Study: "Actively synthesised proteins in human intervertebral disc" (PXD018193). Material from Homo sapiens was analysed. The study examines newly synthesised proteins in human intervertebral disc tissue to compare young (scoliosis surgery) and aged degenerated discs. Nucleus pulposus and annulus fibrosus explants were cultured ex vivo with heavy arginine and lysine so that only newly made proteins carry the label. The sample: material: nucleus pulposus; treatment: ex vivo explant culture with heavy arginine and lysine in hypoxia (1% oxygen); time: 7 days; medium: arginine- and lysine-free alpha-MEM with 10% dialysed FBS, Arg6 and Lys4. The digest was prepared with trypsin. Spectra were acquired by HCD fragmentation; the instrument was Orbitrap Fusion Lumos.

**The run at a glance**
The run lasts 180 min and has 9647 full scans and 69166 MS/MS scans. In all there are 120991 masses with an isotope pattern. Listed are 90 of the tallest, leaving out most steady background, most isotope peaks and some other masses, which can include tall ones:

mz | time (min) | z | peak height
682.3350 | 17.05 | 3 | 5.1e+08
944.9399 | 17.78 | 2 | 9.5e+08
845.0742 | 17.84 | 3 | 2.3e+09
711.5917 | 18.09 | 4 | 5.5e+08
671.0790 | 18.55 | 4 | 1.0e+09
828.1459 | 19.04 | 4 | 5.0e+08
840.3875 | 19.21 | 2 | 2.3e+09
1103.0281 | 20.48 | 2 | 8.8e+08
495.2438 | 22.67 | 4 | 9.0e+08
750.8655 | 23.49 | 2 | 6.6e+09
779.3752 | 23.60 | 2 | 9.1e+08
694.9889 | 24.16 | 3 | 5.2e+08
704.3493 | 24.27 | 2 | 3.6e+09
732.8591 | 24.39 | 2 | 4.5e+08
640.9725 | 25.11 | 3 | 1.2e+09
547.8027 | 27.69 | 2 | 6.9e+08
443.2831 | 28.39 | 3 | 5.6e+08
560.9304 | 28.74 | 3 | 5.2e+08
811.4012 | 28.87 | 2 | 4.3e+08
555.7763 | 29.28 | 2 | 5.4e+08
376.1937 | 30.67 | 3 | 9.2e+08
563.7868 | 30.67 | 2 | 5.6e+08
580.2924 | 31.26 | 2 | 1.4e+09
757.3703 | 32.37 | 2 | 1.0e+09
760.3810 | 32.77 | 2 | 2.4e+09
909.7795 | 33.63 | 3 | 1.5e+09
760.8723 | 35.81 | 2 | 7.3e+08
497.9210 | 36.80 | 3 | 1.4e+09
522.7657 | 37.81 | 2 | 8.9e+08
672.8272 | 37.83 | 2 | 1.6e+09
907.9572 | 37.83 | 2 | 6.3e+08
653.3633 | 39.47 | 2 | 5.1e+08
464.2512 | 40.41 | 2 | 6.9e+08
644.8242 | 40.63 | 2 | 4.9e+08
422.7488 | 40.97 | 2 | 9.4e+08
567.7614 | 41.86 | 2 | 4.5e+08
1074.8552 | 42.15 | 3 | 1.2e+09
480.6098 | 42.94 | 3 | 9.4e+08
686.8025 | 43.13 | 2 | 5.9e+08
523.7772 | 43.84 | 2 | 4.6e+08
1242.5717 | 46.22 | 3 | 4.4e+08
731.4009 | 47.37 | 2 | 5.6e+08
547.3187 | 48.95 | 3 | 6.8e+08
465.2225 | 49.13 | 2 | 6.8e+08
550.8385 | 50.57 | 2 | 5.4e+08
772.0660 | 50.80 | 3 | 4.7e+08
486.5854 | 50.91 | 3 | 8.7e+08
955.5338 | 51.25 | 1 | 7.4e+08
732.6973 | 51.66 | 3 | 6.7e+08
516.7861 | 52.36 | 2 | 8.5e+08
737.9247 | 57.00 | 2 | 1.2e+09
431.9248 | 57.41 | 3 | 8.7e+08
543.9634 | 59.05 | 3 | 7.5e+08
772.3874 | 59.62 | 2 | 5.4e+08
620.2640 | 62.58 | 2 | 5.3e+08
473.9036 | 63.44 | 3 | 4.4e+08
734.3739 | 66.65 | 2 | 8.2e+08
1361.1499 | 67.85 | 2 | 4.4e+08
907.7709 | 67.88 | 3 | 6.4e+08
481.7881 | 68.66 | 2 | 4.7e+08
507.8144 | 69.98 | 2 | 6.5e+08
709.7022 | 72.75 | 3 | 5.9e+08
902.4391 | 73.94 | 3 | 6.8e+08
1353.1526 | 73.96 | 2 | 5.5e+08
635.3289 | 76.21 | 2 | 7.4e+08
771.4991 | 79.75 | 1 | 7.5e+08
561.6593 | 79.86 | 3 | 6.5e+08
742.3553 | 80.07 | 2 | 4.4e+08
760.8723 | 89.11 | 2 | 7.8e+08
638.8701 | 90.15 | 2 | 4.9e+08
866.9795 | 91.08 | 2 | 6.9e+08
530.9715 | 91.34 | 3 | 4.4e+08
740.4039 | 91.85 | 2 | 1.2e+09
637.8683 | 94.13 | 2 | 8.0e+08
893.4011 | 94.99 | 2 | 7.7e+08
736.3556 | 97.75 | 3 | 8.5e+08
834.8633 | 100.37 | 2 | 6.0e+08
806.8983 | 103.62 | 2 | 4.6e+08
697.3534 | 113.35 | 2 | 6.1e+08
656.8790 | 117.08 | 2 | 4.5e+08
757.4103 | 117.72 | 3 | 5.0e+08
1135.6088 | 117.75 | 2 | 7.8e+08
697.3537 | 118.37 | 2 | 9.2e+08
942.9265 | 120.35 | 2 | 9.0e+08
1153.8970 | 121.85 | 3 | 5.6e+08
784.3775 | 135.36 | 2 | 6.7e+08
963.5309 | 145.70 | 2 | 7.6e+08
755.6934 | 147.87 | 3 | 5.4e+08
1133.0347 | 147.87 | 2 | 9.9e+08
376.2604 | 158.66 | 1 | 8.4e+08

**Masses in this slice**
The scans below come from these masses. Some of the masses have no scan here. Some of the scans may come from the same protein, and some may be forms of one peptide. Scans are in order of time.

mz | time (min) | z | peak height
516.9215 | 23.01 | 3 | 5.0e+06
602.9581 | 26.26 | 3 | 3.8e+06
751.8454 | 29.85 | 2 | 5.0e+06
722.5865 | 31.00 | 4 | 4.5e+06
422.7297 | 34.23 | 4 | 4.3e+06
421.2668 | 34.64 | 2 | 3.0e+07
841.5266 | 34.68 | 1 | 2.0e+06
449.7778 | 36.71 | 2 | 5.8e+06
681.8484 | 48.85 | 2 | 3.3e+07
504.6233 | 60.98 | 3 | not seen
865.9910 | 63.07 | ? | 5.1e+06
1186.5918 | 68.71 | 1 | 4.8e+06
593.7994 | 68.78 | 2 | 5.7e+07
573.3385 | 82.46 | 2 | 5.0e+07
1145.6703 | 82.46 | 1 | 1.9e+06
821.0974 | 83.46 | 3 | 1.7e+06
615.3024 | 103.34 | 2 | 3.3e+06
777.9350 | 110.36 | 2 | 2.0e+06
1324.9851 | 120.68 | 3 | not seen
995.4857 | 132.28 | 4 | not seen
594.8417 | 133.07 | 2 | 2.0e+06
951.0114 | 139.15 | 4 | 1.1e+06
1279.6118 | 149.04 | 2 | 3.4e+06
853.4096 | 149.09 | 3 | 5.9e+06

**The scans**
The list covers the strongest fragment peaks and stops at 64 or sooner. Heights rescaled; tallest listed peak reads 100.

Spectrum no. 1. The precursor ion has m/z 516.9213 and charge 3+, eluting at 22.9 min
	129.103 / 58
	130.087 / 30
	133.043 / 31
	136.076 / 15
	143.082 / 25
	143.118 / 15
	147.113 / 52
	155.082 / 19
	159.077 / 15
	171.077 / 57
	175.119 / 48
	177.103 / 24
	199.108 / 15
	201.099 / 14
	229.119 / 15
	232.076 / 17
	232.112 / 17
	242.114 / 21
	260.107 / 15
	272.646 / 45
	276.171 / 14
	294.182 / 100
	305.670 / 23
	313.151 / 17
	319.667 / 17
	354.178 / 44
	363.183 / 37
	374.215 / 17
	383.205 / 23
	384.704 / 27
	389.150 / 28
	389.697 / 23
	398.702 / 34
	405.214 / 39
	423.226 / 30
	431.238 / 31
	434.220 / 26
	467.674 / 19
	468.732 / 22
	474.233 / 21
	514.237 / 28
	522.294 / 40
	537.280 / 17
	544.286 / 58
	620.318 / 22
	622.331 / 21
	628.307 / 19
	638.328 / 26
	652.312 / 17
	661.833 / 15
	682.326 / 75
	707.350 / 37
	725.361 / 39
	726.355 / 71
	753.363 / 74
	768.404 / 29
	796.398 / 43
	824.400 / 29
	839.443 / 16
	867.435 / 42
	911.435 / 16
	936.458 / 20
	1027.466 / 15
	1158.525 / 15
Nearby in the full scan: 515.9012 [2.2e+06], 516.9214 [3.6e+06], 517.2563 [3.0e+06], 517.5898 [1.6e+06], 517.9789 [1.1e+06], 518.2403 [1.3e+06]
Rank 1: PERPGTSAAC(cam)VEFK
Conf.: 99%
From: Cartilage intermediate layer protein 2 (CILP2, Q8IUL8)
What each peak is: 147.113 [y1] | 294.182 [y2] | 423.226 [y3] | 522.294 [y4] | 682.326 [y5] | 753.363 [y6] | 824.400 [y7] | 911.435 [y8] | 661.833 [y12^2+] | 726.355 [y13^2+] | 383.205 [b3] | 537.280 [b5] | 638.328 [b6] | 319.667 [b6^2+] | 725.361 [b7] | 363.183 [b7^2+] | 796.398 [b8] | 398.702 [b8^2+] | 867.435 [b9] | 434.220 [b9^2+] | 1027.466 [b10] | 514.237 [b10^2+] | 129.103 [y1-18] | 130.087 [y1-17] | 276.171 [y2-18] | 405.214 [y3-18] | 620.318 [b6-18] | 707.350 [b7-18] | 354.178 [b7-18^2+] | 389.697 [b8-18^2+] | 199.108 [a2] | 768.404 [a8] | 839.443 [a9] | 143.082 [int. AA] | 155.082 [int. PG] | 159.077 [int. GT] | 229.119 [int. VE] | 232.076 [int. AC(cam)] | 232.112 [int. C(cam)V-28] | 260.107 [int. C(cam)V] | 389.150 [int. C(cam)VE] | 133.043 [imm C(cam)]

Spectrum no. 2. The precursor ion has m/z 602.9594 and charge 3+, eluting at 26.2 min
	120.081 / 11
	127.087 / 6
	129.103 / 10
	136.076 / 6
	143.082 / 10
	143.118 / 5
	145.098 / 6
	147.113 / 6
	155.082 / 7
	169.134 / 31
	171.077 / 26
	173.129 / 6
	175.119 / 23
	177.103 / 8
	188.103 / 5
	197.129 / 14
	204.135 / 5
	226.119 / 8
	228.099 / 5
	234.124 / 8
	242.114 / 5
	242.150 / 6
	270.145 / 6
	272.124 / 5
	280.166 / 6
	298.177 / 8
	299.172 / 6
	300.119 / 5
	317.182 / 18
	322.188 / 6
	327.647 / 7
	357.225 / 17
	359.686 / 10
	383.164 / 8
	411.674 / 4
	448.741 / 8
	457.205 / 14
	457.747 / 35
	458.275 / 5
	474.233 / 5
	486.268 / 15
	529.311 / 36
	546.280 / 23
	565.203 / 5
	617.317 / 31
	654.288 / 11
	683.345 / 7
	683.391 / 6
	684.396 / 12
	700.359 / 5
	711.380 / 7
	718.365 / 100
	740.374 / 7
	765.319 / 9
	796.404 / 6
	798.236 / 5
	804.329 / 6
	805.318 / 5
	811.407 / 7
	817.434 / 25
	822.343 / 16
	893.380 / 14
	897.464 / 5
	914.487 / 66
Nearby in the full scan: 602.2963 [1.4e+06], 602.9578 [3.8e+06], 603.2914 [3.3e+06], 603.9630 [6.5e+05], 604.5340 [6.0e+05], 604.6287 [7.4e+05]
Rank 1: SLREC(triox)QGAPVTASHFR
Conf.: 85%
Other contenders: other, probability 15%
From: Cartilage intermediate layer protein 2 (CILP2, Q8IUL8)
What each peak is: 175.119 [y1] | 322.188 [y2] | 546.280 [y4] | 617.317 [y5] | 718.365 [y6] | 359.686 [y6^2+] | 817.434 [y7] | 914.487 [y8] | 457.747 [y8^2+] | 357.225 [b3] | 486.268 [b4] | 765.319 [b6] | 383.164 [b6^2+] | 822.343 [b7] | 411.674 [b7^2+] | 893.380 [b8] | 700.359 [y6-18] | 897.464 [y8-17] | 448.741 [y8-18^2+] | 804.329 [b7-18] | 805.318 [b7-17] | 173.129 [a2] | 458.275 [a4] | 169.134 [int. PV-28] | 197.129 [int. PV] | 226.119 [int. GAP] | 280.166 [int. PVT-18] | 298.177 [int. PVT] | 565.203 [int. REC(triox)Q] | 120.081 [imm F]

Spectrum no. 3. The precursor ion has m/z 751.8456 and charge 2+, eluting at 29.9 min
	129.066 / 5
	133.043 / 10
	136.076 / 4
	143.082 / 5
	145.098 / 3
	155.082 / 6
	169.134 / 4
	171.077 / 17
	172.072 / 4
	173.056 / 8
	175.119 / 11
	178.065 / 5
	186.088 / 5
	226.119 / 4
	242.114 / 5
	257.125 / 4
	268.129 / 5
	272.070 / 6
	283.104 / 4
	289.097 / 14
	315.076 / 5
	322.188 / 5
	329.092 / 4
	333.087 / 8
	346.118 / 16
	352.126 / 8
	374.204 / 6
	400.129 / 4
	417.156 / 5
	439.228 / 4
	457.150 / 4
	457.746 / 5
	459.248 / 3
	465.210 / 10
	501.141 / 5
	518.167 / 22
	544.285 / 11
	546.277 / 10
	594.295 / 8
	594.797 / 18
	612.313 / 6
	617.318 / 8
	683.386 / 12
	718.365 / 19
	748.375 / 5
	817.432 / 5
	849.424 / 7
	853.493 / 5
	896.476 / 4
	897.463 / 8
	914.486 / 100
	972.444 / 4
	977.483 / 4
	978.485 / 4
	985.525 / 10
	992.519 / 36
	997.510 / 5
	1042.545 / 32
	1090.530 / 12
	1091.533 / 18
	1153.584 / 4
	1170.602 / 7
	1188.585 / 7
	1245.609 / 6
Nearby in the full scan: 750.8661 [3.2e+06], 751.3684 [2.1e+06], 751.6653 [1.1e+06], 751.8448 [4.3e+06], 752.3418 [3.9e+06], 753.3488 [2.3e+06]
Against scan 2, the neutral mass is about 304.18 Da lighter. Recurring here: that scan's y1, y2, y4, y5, y6, y7, y8 and y8^2+. Moved by the same mass: that scan's b7 to 518.167 (b4 here).
Rank 1: (carb)-EC(cam)QGAPVTASHFR
Conf.: 90%
From: Cartilage intermediate layer protein 2 (CILP2, Q8IUL8)
What each peak is: 175.119 [y1] | 322.188 [y2] | 459.248 [y3] | 546.277 [y4] | 617.318 [y5] | 718.365 [y6] | 817.432 [y7] | 914.486 [y8] | 457.746 [y8^2+] | 985.525 [y9] | 1042.545 [y10] | 1170.602 [y11] | 173.056 [b1] | 333.087 [b2] | 518.167 [b4] | 896.476 [y8-18] | 897.463 [y8-17] | 1153.584 [y11-17] | 315.076 [b2-18] | 501.141 [b4-17] | 129.066 [int. GA] | 186.088 [int. QG] | 226.119 [int. GAP] | 257.125 [int. QGA] | 289.097 [int. C(cam)Q] | 346.118 [int. C(cam)QG] | 417.156 [int. C(cam)QGA] | 133.043 [imm C(cam)]

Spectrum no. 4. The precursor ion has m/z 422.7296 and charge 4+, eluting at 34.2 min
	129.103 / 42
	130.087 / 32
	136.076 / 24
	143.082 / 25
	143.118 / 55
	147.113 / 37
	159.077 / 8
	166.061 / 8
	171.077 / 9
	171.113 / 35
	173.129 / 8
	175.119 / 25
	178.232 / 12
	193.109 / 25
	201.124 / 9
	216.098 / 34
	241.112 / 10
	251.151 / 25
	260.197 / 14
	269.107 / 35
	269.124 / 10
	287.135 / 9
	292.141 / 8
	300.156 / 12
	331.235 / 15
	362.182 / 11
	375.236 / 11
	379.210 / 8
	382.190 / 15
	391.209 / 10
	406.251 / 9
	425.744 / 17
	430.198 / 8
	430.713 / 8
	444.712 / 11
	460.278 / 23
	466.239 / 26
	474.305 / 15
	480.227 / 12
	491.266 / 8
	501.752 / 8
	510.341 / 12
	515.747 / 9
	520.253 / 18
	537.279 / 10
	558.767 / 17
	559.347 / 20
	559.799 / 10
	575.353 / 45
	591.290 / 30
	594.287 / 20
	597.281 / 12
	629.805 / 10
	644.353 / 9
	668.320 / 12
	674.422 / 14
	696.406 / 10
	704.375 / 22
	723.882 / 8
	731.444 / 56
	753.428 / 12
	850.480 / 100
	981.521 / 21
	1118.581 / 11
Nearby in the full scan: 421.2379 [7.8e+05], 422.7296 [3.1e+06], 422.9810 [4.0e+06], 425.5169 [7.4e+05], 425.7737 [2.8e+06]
Rank 1: VAASQIHMPGHVEALK
Conf.: 99%
From: Cartilage intermediate layer protein 2 (CILP2, Q8IUL8)
What each peak is: 147.113 [y1] | 260.197 [y2] | 331.235 [y3] | 460.278 [y4] | 559.347 [y5] | 696.406 [y6] | 753.428 [y7] | 850.480 [y8] | 425.744 [y8^2+] | 981.521 [y9] | 491.266 [y9^2+] | 1118.581 [y10] | 559.799 [y10^2+] | 723.882 [y13^2+] | 171.113 [b2] | 129.103 [y1-18] | 130.087 [y1-17] | 143.118 [a2] | 269.124 [int. ASQ-18] | 287.135 [int. ASQ] | 292.141 [int. PGH] | 300.156 [int. VEA] | 379.210 [int. QIH] | 382.190 [int. IHM] | 391.209 [int. PGHV] | 466.239 [int. SQIH] | 520.253 [int. PGHVE] | 591.290 [int. PGHVEA]

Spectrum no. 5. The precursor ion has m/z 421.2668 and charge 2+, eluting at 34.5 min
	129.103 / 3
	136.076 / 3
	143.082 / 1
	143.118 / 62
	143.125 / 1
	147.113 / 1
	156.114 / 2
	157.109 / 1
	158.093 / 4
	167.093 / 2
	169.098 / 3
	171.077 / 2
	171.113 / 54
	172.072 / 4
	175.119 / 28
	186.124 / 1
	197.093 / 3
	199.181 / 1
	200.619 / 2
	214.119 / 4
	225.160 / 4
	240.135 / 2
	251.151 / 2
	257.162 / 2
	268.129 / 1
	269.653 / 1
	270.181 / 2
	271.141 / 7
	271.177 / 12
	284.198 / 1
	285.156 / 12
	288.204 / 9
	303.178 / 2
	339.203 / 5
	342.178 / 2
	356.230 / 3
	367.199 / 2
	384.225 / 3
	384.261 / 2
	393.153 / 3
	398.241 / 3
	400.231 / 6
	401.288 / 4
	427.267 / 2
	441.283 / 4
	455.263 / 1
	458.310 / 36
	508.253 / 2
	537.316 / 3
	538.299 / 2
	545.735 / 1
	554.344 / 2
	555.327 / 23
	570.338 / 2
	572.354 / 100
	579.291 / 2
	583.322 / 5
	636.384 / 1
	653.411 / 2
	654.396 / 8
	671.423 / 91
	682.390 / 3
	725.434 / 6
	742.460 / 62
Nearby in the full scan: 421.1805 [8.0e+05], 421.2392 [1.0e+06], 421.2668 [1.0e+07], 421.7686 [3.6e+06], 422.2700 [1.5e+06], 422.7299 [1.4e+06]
Rank 1: VAVNGLLR
Conf.: 99%
From: Cartilage intermediate layer protein 2 (CILP2, Q8IUL8)
What each peak is: 175.119 [y1] | 288.204 [y2] | 401.288 [y3] | 458.310 [y4] | 572.354 [y5] | 671.423 [y6] | 742.460 [y7] | 171.113 [b2] | 270.181 [b3] | 384.225 [b4] | 157.109 [y1-18] | 158.093 [y1-17] | 271.177 [y2-17] | 384.261 [y3-17] | 441.283 [y4-17] | 555.327 [y5-17] | 654.396 [y6-17] | 725.434 [y7-17] | 367.199 [b4-17] | 143.118 [a2] | 356.230 [a4] | 172.072 [int. NG] | 186.124 [int. VN-28] | 214.119 [int. VN] | 271.141 [int. VNG] | 284.198 [int. GLL] | 285.156 [int. AVN] | 342.178 [int. AVNG] | 398.241 [int. NGLL]

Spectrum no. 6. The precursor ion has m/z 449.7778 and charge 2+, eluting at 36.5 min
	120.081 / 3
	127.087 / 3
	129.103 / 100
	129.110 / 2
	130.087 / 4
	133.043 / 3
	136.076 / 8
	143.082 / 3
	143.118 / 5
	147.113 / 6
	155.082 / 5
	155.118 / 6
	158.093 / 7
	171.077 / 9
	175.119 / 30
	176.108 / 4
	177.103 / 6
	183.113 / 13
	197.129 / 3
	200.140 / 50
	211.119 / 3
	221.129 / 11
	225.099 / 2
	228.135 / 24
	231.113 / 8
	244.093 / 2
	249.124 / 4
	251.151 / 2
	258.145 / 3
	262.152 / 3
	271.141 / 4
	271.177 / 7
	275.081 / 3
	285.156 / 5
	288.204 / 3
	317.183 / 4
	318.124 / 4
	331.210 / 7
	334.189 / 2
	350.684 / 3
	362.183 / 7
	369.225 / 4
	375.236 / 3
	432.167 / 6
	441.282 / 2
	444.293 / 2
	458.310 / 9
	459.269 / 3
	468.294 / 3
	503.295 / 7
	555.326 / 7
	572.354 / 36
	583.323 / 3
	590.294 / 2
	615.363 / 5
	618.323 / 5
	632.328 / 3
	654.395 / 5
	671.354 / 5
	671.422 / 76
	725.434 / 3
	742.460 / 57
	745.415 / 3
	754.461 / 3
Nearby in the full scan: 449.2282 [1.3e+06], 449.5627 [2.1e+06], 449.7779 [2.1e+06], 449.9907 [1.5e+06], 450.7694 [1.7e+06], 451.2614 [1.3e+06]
Relative to scan 5, this peptide measures about 57.02 Da heavier. The peaks in common include scan 5's y1, y2, y4, y5, y6 and y7. Shifted by that mass: scan 5's b2 to 228.135.
Rank 1: (cam)-VAVNGLLR
Conf.: 85%
Other contenders: other, probability 15%
From: Cartilage intermediate layer protein 2 (CILP2, Q8IUL8)
What each peak is: 175.119 [y1] | 288.204 [y2] | 458.310 [y4] | 572.354 [y5] | 671.422 [y6] | 742.460 [y7] | 228.135 [b2] | 158.093 [y1-17] | 271.177 [y2-17] | 441.282 [y4-17] | 555.326 [y5-17] | 654.395 [y6-17] | 725.434 [y7-17] | 129.103 [a1] | 200.140 [a2] | 271.141 [int. VNG] | 285.156 [int. AVN]

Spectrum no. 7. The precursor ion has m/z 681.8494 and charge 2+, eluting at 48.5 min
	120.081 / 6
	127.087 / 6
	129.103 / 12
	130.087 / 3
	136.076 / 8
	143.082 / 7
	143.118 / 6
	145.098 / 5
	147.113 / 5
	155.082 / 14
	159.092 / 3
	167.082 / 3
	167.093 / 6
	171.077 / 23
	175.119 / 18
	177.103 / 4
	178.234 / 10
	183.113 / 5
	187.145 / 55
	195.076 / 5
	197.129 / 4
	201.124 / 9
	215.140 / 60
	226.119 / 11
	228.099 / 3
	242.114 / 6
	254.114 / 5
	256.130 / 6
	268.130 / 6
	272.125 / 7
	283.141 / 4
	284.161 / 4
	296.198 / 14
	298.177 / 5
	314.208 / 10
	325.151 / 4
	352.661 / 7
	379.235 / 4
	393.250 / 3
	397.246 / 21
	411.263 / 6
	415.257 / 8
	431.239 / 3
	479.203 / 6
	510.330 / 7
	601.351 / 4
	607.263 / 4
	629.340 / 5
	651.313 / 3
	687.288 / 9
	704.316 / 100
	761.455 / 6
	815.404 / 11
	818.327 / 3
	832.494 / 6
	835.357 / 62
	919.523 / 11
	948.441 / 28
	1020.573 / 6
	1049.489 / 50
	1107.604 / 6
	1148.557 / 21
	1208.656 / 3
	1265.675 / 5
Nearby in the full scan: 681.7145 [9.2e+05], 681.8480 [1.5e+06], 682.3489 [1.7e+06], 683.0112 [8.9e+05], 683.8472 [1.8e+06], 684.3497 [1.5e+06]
Rank 1: TLVTIMPQGSC(cam)R
Conf.: 99%
From: Cartilage intermediate layer protein 2 (CILP2, Q8IUL8)
What each peak is: 175.119 [y1] | 479.203 [y4] | 607.263 [y5] | 704.316 [y6] | 352.661 [y6^2+] | 835.357 [y7] | 948.441 [y8] | 1049.489 [y9] | 1148.557 [y10] | 215.140 [b2] | 314.208 [b3] | 415.257 [b4] | 687.288 [y6-17] | 818.327 [y7-17] | 197.129 [b2-18] | 296.198 [b3-18] | 397.246 [b4-18] | 510.330 [b5-18] | 187.145 [a2] | 183.113 [int. VT-18] | 201.124 [int. VT] | 226.119 [int. PQ] | 283.141 [int. PQG]

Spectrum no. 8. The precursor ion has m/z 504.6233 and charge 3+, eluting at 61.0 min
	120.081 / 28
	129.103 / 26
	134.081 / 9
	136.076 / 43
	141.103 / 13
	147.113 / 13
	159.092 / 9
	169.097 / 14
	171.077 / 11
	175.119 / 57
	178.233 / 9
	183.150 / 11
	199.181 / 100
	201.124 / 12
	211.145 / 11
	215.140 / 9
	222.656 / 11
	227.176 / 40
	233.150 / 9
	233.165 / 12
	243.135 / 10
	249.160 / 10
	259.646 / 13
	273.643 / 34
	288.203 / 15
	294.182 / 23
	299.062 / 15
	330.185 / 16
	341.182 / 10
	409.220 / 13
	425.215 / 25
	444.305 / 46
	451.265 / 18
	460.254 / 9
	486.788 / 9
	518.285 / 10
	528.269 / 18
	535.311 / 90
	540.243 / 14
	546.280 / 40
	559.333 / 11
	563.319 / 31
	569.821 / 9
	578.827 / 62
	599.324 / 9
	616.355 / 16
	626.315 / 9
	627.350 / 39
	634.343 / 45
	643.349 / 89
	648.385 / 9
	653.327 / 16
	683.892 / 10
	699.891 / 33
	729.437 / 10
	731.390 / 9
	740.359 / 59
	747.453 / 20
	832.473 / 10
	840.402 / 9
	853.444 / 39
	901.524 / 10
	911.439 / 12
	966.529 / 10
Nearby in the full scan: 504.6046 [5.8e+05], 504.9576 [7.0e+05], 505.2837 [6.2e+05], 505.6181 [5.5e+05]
Rank 1: LLESPATALGDIRR
Conf.: 99%
From: Cartilage intermediate layer protein 2 (CILP2, Q8IUL8)
What each peak is: 175.119 [y1] | 444.305 [y3] | 222.656 [y3^2+] | 559.333 [y4] | 616.355 [y5] | 729.437 [y6] | 901.524 [y8] | 451.265 [y8^2+] | 486.788 [y9^2+] | 535.311 [y10^2+] | 578.827 [y11^2+] | 643.349 [y12^2+] | 699.891 [y13^2+] | 227.176 [b2] | 599.324 [y5-17] | 569.821 [y11-18^2+] | 634.343 [y12-18^2+] | 199.181 [a2] | 141.103 [int. PA-28] | 169.097 [int. PA] | 215.140 [int. LE-28] | 243.135 [int. LE] | 341.182 [int. PATA]

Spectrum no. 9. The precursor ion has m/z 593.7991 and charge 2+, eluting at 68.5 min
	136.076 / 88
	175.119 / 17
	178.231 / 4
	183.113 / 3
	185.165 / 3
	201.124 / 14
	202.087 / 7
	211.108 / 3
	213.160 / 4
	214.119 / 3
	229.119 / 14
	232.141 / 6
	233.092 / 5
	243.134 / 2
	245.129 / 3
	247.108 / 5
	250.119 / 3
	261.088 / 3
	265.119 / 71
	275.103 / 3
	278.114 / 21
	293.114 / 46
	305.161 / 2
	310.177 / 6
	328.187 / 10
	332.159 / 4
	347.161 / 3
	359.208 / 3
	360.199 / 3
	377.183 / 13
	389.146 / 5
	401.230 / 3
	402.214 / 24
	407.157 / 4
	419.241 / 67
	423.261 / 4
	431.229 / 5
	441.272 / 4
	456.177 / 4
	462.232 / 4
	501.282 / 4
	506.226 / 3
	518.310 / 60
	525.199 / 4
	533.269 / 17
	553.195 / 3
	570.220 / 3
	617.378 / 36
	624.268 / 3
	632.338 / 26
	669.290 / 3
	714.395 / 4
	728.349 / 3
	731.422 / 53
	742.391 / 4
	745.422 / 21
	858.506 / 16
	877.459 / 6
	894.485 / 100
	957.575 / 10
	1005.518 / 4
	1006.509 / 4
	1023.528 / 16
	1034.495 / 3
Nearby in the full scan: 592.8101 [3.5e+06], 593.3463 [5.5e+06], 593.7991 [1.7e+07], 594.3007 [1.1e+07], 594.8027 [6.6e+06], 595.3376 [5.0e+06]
Rank 1: YEYNVVPFR
Conf.: 99%
From: Cartilage intermediate layer protein 2 (CILP2, Q8IUL8)
What each peak is: 175.119 [y1] | 419.241 [y3] | 518.310 [y4] | 617.378 [y5] | 731.422 [y6] | 894.485 [y7] | 1023.528 [y8] | 293.114 [b2] | 456.177 [b3] | 570.220 [b4] | 669.290 [b5] | 305.161 [y2-17] | 401.230 [y3-18] | 402.214 [y3-17] | 501.282 [y4-17] | 714.395 [y6-17] | 877.459 [y7-17] | 1005.518 [y8-18] | 1006.509 [y8-17] | 275.103 [b2-18] | 553.195 [b4-17] | 265.119 [a2] | 214.119 [int. NV] | 245.129 [int. PF] | 250.119 [int. YN-28] | 278.114 [int. YN] | 377.183 [int. YNV] | 389.146 [int. EYN-18] | 407.157 [int. EYN] | 506.226 [int. EYNV] | 136.076 [imm Y]

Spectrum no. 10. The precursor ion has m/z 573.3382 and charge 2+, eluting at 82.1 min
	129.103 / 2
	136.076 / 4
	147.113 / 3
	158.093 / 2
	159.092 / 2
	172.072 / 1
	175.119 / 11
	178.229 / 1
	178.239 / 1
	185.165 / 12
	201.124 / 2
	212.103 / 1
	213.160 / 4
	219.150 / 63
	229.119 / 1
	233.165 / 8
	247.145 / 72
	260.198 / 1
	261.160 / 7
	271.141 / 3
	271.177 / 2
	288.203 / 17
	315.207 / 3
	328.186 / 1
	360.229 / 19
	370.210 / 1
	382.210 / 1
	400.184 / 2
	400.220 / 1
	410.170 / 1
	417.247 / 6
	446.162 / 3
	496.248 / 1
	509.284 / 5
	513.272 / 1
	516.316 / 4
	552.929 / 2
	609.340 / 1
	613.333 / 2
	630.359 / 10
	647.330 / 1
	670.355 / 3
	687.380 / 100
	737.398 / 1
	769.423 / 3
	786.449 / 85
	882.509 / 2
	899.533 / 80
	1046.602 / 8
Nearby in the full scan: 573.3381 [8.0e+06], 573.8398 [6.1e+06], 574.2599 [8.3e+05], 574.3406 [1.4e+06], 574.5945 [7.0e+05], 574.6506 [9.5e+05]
Rank 1: VFLVGNVEIR
Conf.: 99%
From: Cartilage intermediate layer protein 2 (CILP2, Q8IUL8)
What each peak is: 175.119 [y1] | 288.203 [y2] | 417.247 [y3] | 687.380 [y6] | 786.449 [y7] | 899.533 [y8] | 1046.602 [y9] | 247.145 [b2] | 360.229 [b3] | 516.316 [b5] | 630.359 [b6] | 158.093 [y1-17] | 271.177 [y2-17] | 400.220 [y3-17] | 670.355 [y6-17] | 769.423 [y7-17] | 882.509 [y8-17] | 613.333 [b6-17] | 219.150 [a2] | 172.072 [int. GN] | 185.165 [int. LV-28] | 201.124 [int. VE-28] | 213.160 [int. LV] | 229.119 [int. VE] | 233.165 [int. FL-28] | 261.160 [int. FL] | 271.141 [int. VGN] | 370.210 [int. VGNV] | 400.184 [int. GNVE]

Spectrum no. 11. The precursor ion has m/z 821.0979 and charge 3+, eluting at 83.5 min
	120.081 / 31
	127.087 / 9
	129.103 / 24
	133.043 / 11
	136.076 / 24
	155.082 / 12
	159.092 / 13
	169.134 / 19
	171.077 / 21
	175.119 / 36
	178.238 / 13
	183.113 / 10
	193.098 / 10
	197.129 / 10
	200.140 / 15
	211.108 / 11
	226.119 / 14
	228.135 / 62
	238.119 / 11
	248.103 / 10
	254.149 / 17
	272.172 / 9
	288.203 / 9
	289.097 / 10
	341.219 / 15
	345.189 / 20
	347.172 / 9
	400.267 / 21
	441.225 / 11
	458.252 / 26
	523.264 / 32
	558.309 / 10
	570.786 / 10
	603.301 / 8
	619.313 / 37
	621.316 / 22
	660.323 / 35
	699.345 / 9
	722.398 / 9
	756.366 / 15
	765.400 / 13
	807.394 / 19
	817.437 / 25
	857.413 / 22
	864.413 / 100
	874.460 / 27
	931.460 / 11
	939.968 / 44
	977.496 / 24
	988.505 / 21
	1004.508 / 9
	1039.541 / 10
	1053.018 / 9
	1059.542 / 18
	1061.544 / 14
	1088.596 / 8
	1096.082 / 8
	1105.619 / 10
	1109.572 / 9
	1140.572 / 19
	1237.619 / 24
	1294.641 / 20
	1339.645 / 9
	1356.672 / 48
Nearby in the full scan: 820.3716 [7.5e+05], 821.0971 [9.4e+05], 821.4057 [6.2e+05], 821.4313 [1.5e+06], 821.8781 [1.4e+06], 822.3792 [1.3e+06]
Rank 1: INLAK(carb)PRPGDPAEANGPVYPWR
Conf.: 90%
From: Cartilage intermediate layer protein 2 (CILP2, Q8IUL8)
What each peak is: 175.119 [y1] | 458.252 [y3] | 621.316 [y4] | 817.437 [y6] | 874.460 [y7] | 988.505 [y8] | 1059.542 [y9] | 1356.672 [y12] | 939.968 [y17^2+] | 228.135 [b2] | 341.219 [b3] | 1105.619 [b10] | 441.225 [y3-17] | 603.301 [y4-18] | 1339.645 [y12-17] | 931.460 [y17-17^2+] | 211.108 [b2-17] | 1088.596 [b10-17] | 200.140 [a2] | 254.149 [int. GPV] | 523.264 [int. PRPGD] | 136.076 [imm Y] | 159.092 [imm W]

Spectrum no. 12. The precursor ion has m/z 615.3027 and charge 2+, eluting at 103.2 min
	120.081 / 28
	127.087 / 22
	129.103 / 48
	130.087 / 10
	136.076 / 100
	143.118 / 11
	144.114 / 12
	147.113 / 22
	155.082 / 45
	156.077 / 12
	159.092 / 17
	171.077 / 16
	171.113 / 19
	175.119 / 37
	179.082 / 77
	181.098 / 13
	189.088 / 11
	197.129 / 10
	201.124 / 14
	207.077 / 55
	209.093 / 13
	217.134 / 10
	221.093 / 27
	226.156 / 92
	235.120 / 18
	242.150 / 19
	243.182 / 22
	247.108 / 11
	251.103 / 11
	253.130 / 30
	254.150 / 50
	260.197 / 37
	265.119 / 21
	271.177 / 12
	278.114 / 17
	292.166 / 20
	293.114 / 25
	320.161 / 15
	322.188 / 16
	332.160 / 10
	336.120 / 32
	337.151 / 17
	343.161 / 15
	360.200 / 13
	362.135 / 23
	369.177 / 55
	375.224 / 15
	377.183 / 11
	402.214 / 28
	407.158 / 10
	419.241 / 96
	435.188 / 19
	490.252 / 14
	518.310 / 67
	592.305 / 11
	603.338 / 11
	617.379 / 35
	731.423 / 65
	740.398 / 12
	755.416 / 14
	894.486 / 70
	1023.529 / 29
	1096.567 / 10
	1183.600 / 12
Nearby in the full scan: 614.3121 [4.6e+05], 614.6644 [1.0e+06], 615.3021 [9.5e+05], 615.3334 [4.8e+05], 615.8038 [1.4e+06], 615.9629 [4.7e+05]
Against scan 9, the neutral mass is about 43.01 Da heavier. Recurring here: scan 9's y1, y3, y4, y5, y6, y7 and y8. Moved by the same mass: scan 9's b2 to 336.120.
Rank 1: (carb)-YEYNVVPFR
Conf.: 90%
From: Cartilage intermediate layer protein 2 (CILP2, Q8IUL8)
What each peak is: 175.119 [y1] | 322.188 [y2] | 419.241 [y3] | 518.310 [y4] | 617.379 [y5] | 731.423 [y6] | 894.486 [y7] | 1023.529 [y8] | 207.077 [b1] | 336.120 [b2] | 402.214 [y3-17] | 179.082 [a1] | 197.129 [int. VP] | 265.119 [int. EY-28] | 278.114 [int. YN] | 293.114 [int. EY] | 377.183 [int. YNV] | 407.158 [int. EYN] | 120.081 [imm F] | 136.076 [imm Y]

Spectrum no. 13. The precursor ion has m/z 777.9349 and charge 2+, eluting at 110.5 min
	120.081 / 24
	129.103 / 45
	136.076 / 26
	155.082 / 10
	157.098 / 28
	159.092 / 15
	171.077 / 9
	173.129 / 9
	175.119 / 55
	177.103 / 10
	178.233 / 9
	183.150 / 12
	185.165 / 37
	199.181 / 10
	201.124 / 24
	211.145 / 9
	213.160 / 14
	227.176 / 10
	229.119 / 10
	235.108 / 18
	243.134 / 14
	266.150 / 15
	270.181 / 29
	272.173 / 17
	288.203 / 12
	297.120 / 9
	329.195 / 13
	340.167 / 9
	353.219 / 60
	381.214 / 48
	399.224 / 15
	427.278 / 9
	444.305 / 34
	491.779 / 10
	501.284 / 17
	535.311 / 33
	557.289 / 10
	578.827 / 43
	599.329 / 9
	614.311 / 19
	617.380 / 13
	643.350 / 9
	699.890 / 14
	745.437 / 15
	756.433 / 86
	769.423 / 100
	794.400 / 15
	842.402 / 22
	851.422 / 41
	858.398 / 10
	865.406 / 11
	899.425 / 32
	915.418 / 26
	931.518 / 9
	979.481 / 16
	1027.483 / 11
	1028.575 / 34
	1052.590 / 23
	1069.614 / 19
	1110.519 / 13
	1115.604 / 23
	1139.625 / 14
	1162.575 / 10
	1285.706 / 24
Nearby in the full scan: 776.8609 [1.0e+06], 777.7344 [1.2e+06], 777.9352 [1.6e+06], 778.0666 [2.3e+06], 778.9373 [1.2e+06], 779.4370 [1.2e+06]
Rank 1: (carb)-LLESPATALGDIRR
Conf.: 40%
Other contenders: other, probability 60%
From: Cartilage intermediate layer protein 2 (CILP2, Q8IUL8), if the peptide is right
What each peak is: 175.119 [y1] | 444.305 [y3] | 1069.614 [y10] | 535.311 [y10^2+] | 578.827 [y11^2+] | 643.350 [y12^2+] | 699.890 [y13^2+] | 157.098 [b1] | 270.181 [b2] | 399.224 [b3] | 427.278 [y3-17] | 599.329 [y5-17] | 1052.590 [y10-17] | 1139.625 [y11-17] | 381.214 [b3-18] | 129.103 [a1] | 769.423 [p-17^2+]

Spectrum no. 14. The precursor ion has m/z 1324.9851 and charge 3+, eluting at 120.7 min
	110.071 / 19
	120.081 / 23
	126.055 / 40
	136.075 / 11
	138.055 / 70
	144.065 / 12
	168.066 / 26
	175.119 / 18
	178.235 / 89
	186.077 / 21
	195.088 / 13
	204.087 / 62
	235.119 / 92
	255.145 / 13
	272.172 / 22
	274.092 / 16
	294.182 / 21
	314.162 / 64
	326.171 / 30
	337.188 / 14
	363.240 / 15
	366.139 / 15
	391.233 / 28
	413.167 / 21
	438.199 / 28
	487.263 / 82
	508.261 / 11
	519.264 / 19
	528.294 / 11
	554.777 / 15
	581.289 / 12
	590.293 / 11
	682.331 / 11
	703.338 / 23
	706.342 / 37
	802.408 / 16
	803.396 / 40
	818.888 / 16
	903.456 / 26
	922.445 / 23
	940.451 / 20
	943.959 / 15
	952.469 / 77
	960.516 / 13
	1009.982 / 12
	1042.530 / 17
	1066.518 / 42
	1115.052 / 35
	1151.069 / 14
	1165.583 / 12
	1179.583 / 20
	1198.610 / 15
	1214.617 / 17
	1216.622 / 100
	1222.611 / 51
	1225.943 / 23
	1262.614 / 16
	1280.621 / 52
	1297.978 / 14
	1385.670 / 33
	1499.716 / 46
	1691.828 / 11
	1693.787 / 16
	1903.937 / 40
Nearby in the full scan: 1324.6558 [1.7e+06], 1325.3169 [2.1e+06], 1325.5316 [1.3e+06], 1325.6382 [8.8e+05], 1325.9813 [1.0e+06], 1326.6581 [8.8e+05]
Rank 1: HPPPVPAEDPAAFSM(ox)LAPLDPLGHNYGVYTVTDQSPR
Conf.: 99%
From: Cartilage intermediate layer protein 2 (CILP2, Q8IUL8)
What each peak is: 175.119 [y1] | 272.172 [y2] | 487.263 [y4] | 703.338 [y6] | 802.408 [y7] | 903.456 [y8] | 1066.518 [y9] | 1165.583 [y10] | 1222.611 [y11] | 1385.670 [y12] | 1499.716 [y13] | 818.888 [y14^2+] | 1693.787 [y15] | 1903.937 [y17] | 952.469 [y17^2+] | 1009.982 [y18^2+] | 1115.052 [y20^2+] | 1280.621 [y23^2+] | 235.119 [b2] | 528.294 [b5] | 940.451 [b9] | 554.777 [b11^2+] | 1179.583 [b12] | 590.293 [b12^2+] | 255.145 [y2-17] | 943.959 [y17-17^2+] | 1198.610 [y22-17^2+] | 314.162 [b3-18] | 922.445 [b9-18] | 581.289 [b12-18^2+] | 195.088 [int. GH] | 294.182 [int. PPV] | 326.171 [int. PLD] | 391.233 [int. PPPV] | 413.167 [int. PAED] | 682.331 [int. PLGHNY] | 110.071 [imm H] | 120.081 [imm F] | 136.075 [imm Y]

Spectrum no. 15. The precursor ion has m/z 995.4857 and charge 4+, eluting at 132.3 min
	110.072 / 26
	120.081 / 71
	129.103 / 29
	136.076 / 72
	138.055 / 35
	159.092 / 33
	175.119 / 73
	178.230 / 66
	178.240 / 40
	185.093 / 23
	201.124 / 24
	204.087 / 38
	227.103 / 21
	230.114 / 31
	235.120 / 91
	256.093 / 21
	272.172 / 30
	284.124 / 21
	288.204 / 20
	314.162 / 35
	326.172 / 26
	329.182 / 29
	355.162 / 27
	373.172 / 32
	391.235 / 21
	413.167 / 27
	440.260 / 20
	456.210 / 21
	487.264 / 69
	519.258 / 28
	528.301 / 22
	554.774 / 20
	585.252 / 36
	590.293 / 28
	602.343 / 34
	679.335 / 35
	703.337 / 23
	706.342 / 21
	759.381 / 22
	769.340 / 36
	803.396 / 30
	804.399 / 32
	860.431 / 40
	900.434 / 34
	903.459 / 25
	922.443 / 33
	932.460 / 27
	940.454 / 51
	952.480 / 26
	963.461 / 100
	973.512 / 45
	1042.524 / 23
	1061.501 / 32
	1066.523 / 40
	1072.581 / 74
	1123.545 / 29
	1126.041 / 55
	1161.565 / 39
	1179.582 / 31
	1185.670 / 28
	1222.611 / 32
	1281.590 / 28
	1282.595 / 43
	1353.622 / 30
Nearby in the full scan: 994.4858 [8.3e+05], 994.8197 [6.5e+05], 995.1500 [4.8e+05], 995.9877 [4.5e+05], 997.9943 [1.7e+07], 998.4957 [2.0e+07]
Rank 1: HPPPVPAEDPAAFSMLAPLDPLGHNYGVYTVTDQSPR and a sodium ion in place of a proton (+21.982 Da), position not fixed by the fragments
Conf.: 40%
Other contenders: other, probability 60%
From: Cartilage intermediate layer protein 2 (CILP2, Q8IUL8), if the peptide is right
What each peak is: 175.119 [y1] | 272.172 [y2] | 487.264 [y4] | 703.337 [y6] | 903.459 [y8] | 1066.523 [y9] | 1222.611 [y11] | 952.480 [y17^2+] | 1126.041 [y20^2+] | 1161.565 [y21^2+] | 235.120 [b2] | 528.301 [b5] | 940.454 [b9] | 519.258 [b10^2+] | 554.774 [b11^2+] | 1179.582 [b12] | 590.293 [b12^2+] | 314.162 [b3-18] | 922.443 [b9-18] | 185.093 [int. SP] | 201.124 [int. TV] | 284.124 [int. DPA] | 355.162 [int. DPAA] | 391.235 [int. PPPV] | 413.167 [int. PAED] | 110.072 [imm H] | 120.081 [imm F] | 136.076 [imm Y]

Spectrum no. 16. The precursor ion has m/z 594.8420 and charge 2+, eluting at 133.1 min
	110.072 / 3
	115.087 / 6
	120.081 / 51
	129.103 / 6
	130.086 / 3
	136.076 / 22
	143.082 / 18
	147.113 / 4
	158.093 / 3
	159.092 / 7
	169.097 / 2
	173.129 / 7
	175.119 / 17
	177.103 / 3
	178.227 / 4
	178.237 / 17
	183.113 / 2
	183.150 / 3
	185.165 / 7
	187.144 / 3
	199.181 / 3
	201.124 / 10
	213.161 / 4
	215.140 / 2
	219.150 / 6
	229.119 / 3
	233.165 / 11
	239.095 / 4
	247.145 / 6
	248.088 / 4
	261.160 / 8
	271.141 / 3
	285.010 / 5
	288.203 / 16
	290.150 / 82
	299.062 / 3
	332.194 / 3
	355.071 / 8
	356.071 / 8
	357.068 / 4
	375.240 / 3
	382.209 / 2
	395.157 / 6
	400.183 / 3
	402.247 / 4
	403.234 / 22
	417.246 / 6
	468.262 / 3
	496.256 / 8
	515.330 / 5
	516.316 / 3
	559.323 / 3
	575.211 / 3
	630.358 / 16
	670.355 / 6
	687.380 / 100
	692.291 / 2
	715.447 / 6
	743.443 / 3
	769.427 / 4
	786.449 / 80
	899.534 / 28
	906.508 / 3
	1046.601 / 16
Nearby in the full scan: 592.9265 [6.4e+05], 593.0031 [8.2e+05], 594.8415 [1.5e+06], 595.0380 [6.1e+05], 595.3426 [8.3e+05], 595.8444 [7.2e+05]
Compared with scan 10, the neutral mass is about 43.01 Da heavier. Recurring here: scan 10's y1, y2, y3, y6, y7, y8 and y9. Moved by the same mass: scan 10's b2 to 290.150, b3 to 403.234, b5 to 559.323.
Rank 1: (carb)-VFLVGNVEIR
Conf.: 90%
From: Cartilage intermediate layer protein 2 (CILP2, Q8IUL8)
What each peak is: 175.119 [y1] | 288.203 [y2] | 417.246 [y3] | 516.316 [y4] | 630.358 [y5] | 687.380 [y6] | 786.449 [y7] | 899.534 [y8] | 1046.601 [y9] | 143.082 [b1] | 290.150 [b2] | 403.234 [b3] | 559.323 [b5] | 158.093 [y1-17] | 670.355 [y6-17] | 769.427 [y7-17] | 115.087 [a1] | 375.240 [a3] | 185.165 [int. LV-28] | 201.124 [int. VE-28] | 213.161 [int. LV] | 229.119 [int. VE] | 233.165 [int. FL-28] | 261.160 [int. FL] | 271.141 [int. VGN] | 400.183 [int. GNVE] | 120.081 [imm F]

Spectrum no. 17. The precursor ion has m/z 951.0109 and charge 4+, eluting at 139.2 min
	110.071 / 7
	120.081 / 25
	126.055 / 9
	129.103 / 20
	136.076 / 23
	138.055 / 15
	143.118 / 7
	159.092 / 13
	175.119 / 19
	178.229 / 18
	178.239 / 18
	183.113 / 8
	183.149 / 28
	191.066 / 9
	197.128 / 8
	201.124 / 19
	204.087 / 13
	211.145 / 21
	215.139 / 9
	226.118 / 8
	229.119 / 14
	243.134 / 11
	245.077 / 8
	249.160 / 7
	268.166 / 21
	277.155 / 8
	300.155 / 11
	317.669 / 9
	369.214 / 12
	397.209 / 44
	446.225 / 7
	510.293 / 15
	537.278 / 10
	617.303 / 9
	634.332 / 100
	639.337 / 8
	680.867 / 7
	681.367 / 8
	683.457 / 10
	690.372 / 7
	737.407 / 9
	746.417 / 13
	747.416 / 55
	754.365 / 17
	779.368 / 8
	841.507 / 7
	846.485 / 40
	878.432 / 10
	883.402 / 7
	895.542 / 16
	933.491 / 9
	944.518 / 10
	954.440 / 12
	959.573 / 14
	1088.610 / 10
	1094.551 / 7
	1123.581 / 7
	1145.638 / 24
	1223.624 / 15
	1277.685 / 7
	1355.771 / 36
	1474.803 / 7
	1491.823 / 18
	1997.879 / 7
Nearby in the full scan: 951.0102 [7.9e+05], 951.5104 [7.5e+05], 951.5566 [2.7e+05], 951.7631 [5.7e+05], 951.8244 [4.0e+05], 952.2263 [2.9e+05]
Rank 1: KAPVILHTSQSN(deam)TIPLGELEDEAPLGELVLPSGAFR selected as M+1
Conf.: 75%
Other contenders: KAPVILHTSQ(deam)SNTIPLGELEDEAPLGELVLPSGAFR selected as M+1, probability 15%
From: Cartilage intermediate layer protein 2 (CILP2, Q8IUL8)
What each peak is (best match): 175.119 [y1] | 537.278 [y5] | 634.332 [y6] | 317.669 [y6^2+] | 747.416 [y7] | 846.485 [y8] | 959.573 [y9] | 1088.610 [y10] | 1145.638 [y11] | 1355.771 [y13] | 1277.685 [b12] | 1491.823 [b14] | 746.417 [b14^2+] | 944.518 [b18^2+] | 617.303 [y6-17] | 183.113 [b2-17] | 680.867 [b13-18^2+] | 681.367 [b13-17^2+] | 1474.803 [b14-17] | 737.407 [b14-18^2+] | 183.149 [int. IP-28] | 197.128 [int. PV] | 211.145 [int. IP] | 215.139 [int. TI] | 243.134 [int. EL] | 245.077 [int. ED] | 268.166 [int. APV] | 300.155 [int. LGE] | 397.209 [int. PLGE] | 510.293 [int. PLGEL] | 639.337 [int. PLGELE] | 110.071 [imm H] | 120.081 [imm F]

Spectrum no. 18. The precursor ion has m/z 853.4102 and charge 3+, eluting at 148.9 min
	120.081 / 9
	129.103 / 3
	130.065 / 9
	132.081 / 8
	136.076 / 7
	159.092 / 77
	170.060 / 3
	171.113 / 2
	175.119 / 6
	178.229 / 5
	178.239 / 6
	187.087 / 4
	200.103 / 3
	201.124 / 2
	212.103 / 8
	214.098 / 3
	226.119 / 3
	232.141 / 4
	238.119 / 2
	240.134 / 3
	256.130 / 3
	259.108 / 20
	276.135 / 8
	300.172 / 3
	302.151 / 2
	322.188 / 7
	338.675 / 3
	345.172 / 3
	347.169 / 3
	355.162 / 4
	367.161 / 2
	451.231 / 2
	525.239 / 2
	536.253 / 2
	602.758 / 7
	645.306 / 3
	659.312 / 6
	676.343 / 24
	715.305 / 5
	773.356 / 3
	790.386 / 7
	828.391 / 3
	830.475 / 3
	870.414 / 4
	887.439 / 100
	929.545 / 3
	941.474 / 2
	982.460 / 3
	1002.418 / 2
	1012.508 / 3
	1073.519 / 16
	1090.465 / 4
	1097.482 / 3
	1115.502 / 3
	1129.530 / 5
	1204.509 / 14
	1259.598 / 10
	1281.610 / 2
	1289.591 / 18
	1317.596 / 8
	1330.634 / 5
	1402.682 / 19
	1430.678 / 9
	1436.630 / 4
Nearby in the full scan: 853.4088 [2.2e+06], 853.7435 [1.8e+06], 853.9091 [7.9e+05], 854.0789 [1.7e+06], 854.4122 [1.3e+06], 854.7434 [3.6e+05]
Rank 1: EGTPASWTGDLLAWWPNPQEFR
Conf.: 99%
From: Cartilage intermediate layer protein 2 (CILP2, Q8IUL8)
What each peak is: 175.119 [y1] | 322.188 [y2] | 451.231 [y3] | 226.119 [y3^2+] | 676.343 [y5] | 338.675 [y5^2+] | 790.386 [y6] | 887.439 [y7] | 1073.519 [y8] | 1259.598 [y9] | 1330.634 [y10] | 1002.418 [b10] | 1115.502 [b11] | 659.312 [y5-17] | 773.356 [y6-17] | 870.414 [y7-17] | 367.161 [b4-18] | 1281.610 [b13-18] | 212.103 [int. PN] | 238.119 [int. GTP-18] | 256.130 [int. GTP] | 355.162 [int. PQE] | 120.081 [imm F] | 159.092 [imm W]

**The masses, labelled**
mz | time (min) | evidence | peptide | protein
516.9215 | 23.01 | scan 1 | PERPGTSAAC(cam)VEFK | CILP2
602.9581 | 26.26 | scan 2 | SLREC(triox)QGAPVTASHFR | CILP2
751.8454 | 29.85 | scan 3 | (carb)-EC(cam)QGAPVTASHFR | CILP2
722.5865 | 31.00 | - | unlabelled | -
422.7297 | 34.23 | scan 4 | VAASQIHMPGHVEALK | CILP2
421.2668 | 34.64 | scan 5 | VAVNGLLR | CILP2
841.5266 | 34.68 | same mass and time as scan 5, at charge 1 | VAVNGLLR | CILP2
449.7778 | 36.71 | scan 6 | (cam)-VAVNGLLR | CILP2
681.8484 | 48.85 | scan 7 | TLVTIMPQGSC(cam)R | CILP2
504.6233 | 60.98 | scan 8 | LLESPATALGDIRR | CILP2
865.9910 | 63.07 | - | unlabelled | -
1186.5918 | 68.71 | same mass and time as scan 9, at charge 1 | YEYNVVPFR | CILP2
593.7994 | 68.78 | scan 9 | YEYNVVPFR | CILP2
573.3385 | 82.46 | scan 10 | VFLVGNVEIR | CILP2
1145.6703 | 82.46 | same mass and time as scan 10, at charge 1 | VFLVGNVEIR | CILP2
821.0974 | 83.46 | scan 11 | INLAK(carb)PRPGDPAEANGPVYPWR | CILP2
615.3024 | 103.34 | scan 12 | (carb)-YEYNVVPFR | CILP2
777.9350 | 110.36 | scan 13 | (carb)-LLESPATALGDIRR (only a guess) | CILP2, if the peptide is right
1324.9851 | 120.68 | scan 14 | HPPPVPAEDPAAFSM(ox)LAPLDPLGHNYGVYTVTDQSPR | CILP2
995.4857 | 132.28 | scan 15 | HPPPVPAEDPAAFSMLAPLDPLGHNYGVYTVTDQSPR, carrying a sodium ion in place of a proton (+21.982 Da) at an undetermined site (only a guess) | CILP2, if the peptide is right
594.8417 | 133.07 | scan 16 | (carb)-VFLVGNVEIR | CILP2
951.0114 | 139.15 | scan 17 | KAPVILHTSQSN(deam)TIPLGELEDEAPLGELVLPSGAFR selected as M+1 (uncertain) | CILP2
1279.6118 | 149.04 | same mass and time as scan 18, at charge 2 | EGTPASWTGDLLAWWPNPQEFR | CILP2
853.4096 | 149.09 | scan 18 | EGTPASWTGDLLAWWPNPQEFR | CILP2

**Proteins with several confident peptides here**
- Scans 1, 2, 3, 4, 5, 6, 7, 8, 9, 10, 11, 12, 14, 16, 17 and 18: 13 peptides of Cartilage intermediate layer protein 2 (CILP2, Q8IUL8). These scans cover residues 557-592, 665-680, 713-722, 861-898, 907-937, 981-994, 1008-1019, 1021-1028, 1034-1070 and 1118-1131 of its 1156 residues. Scans 13 and 15 may belong here too.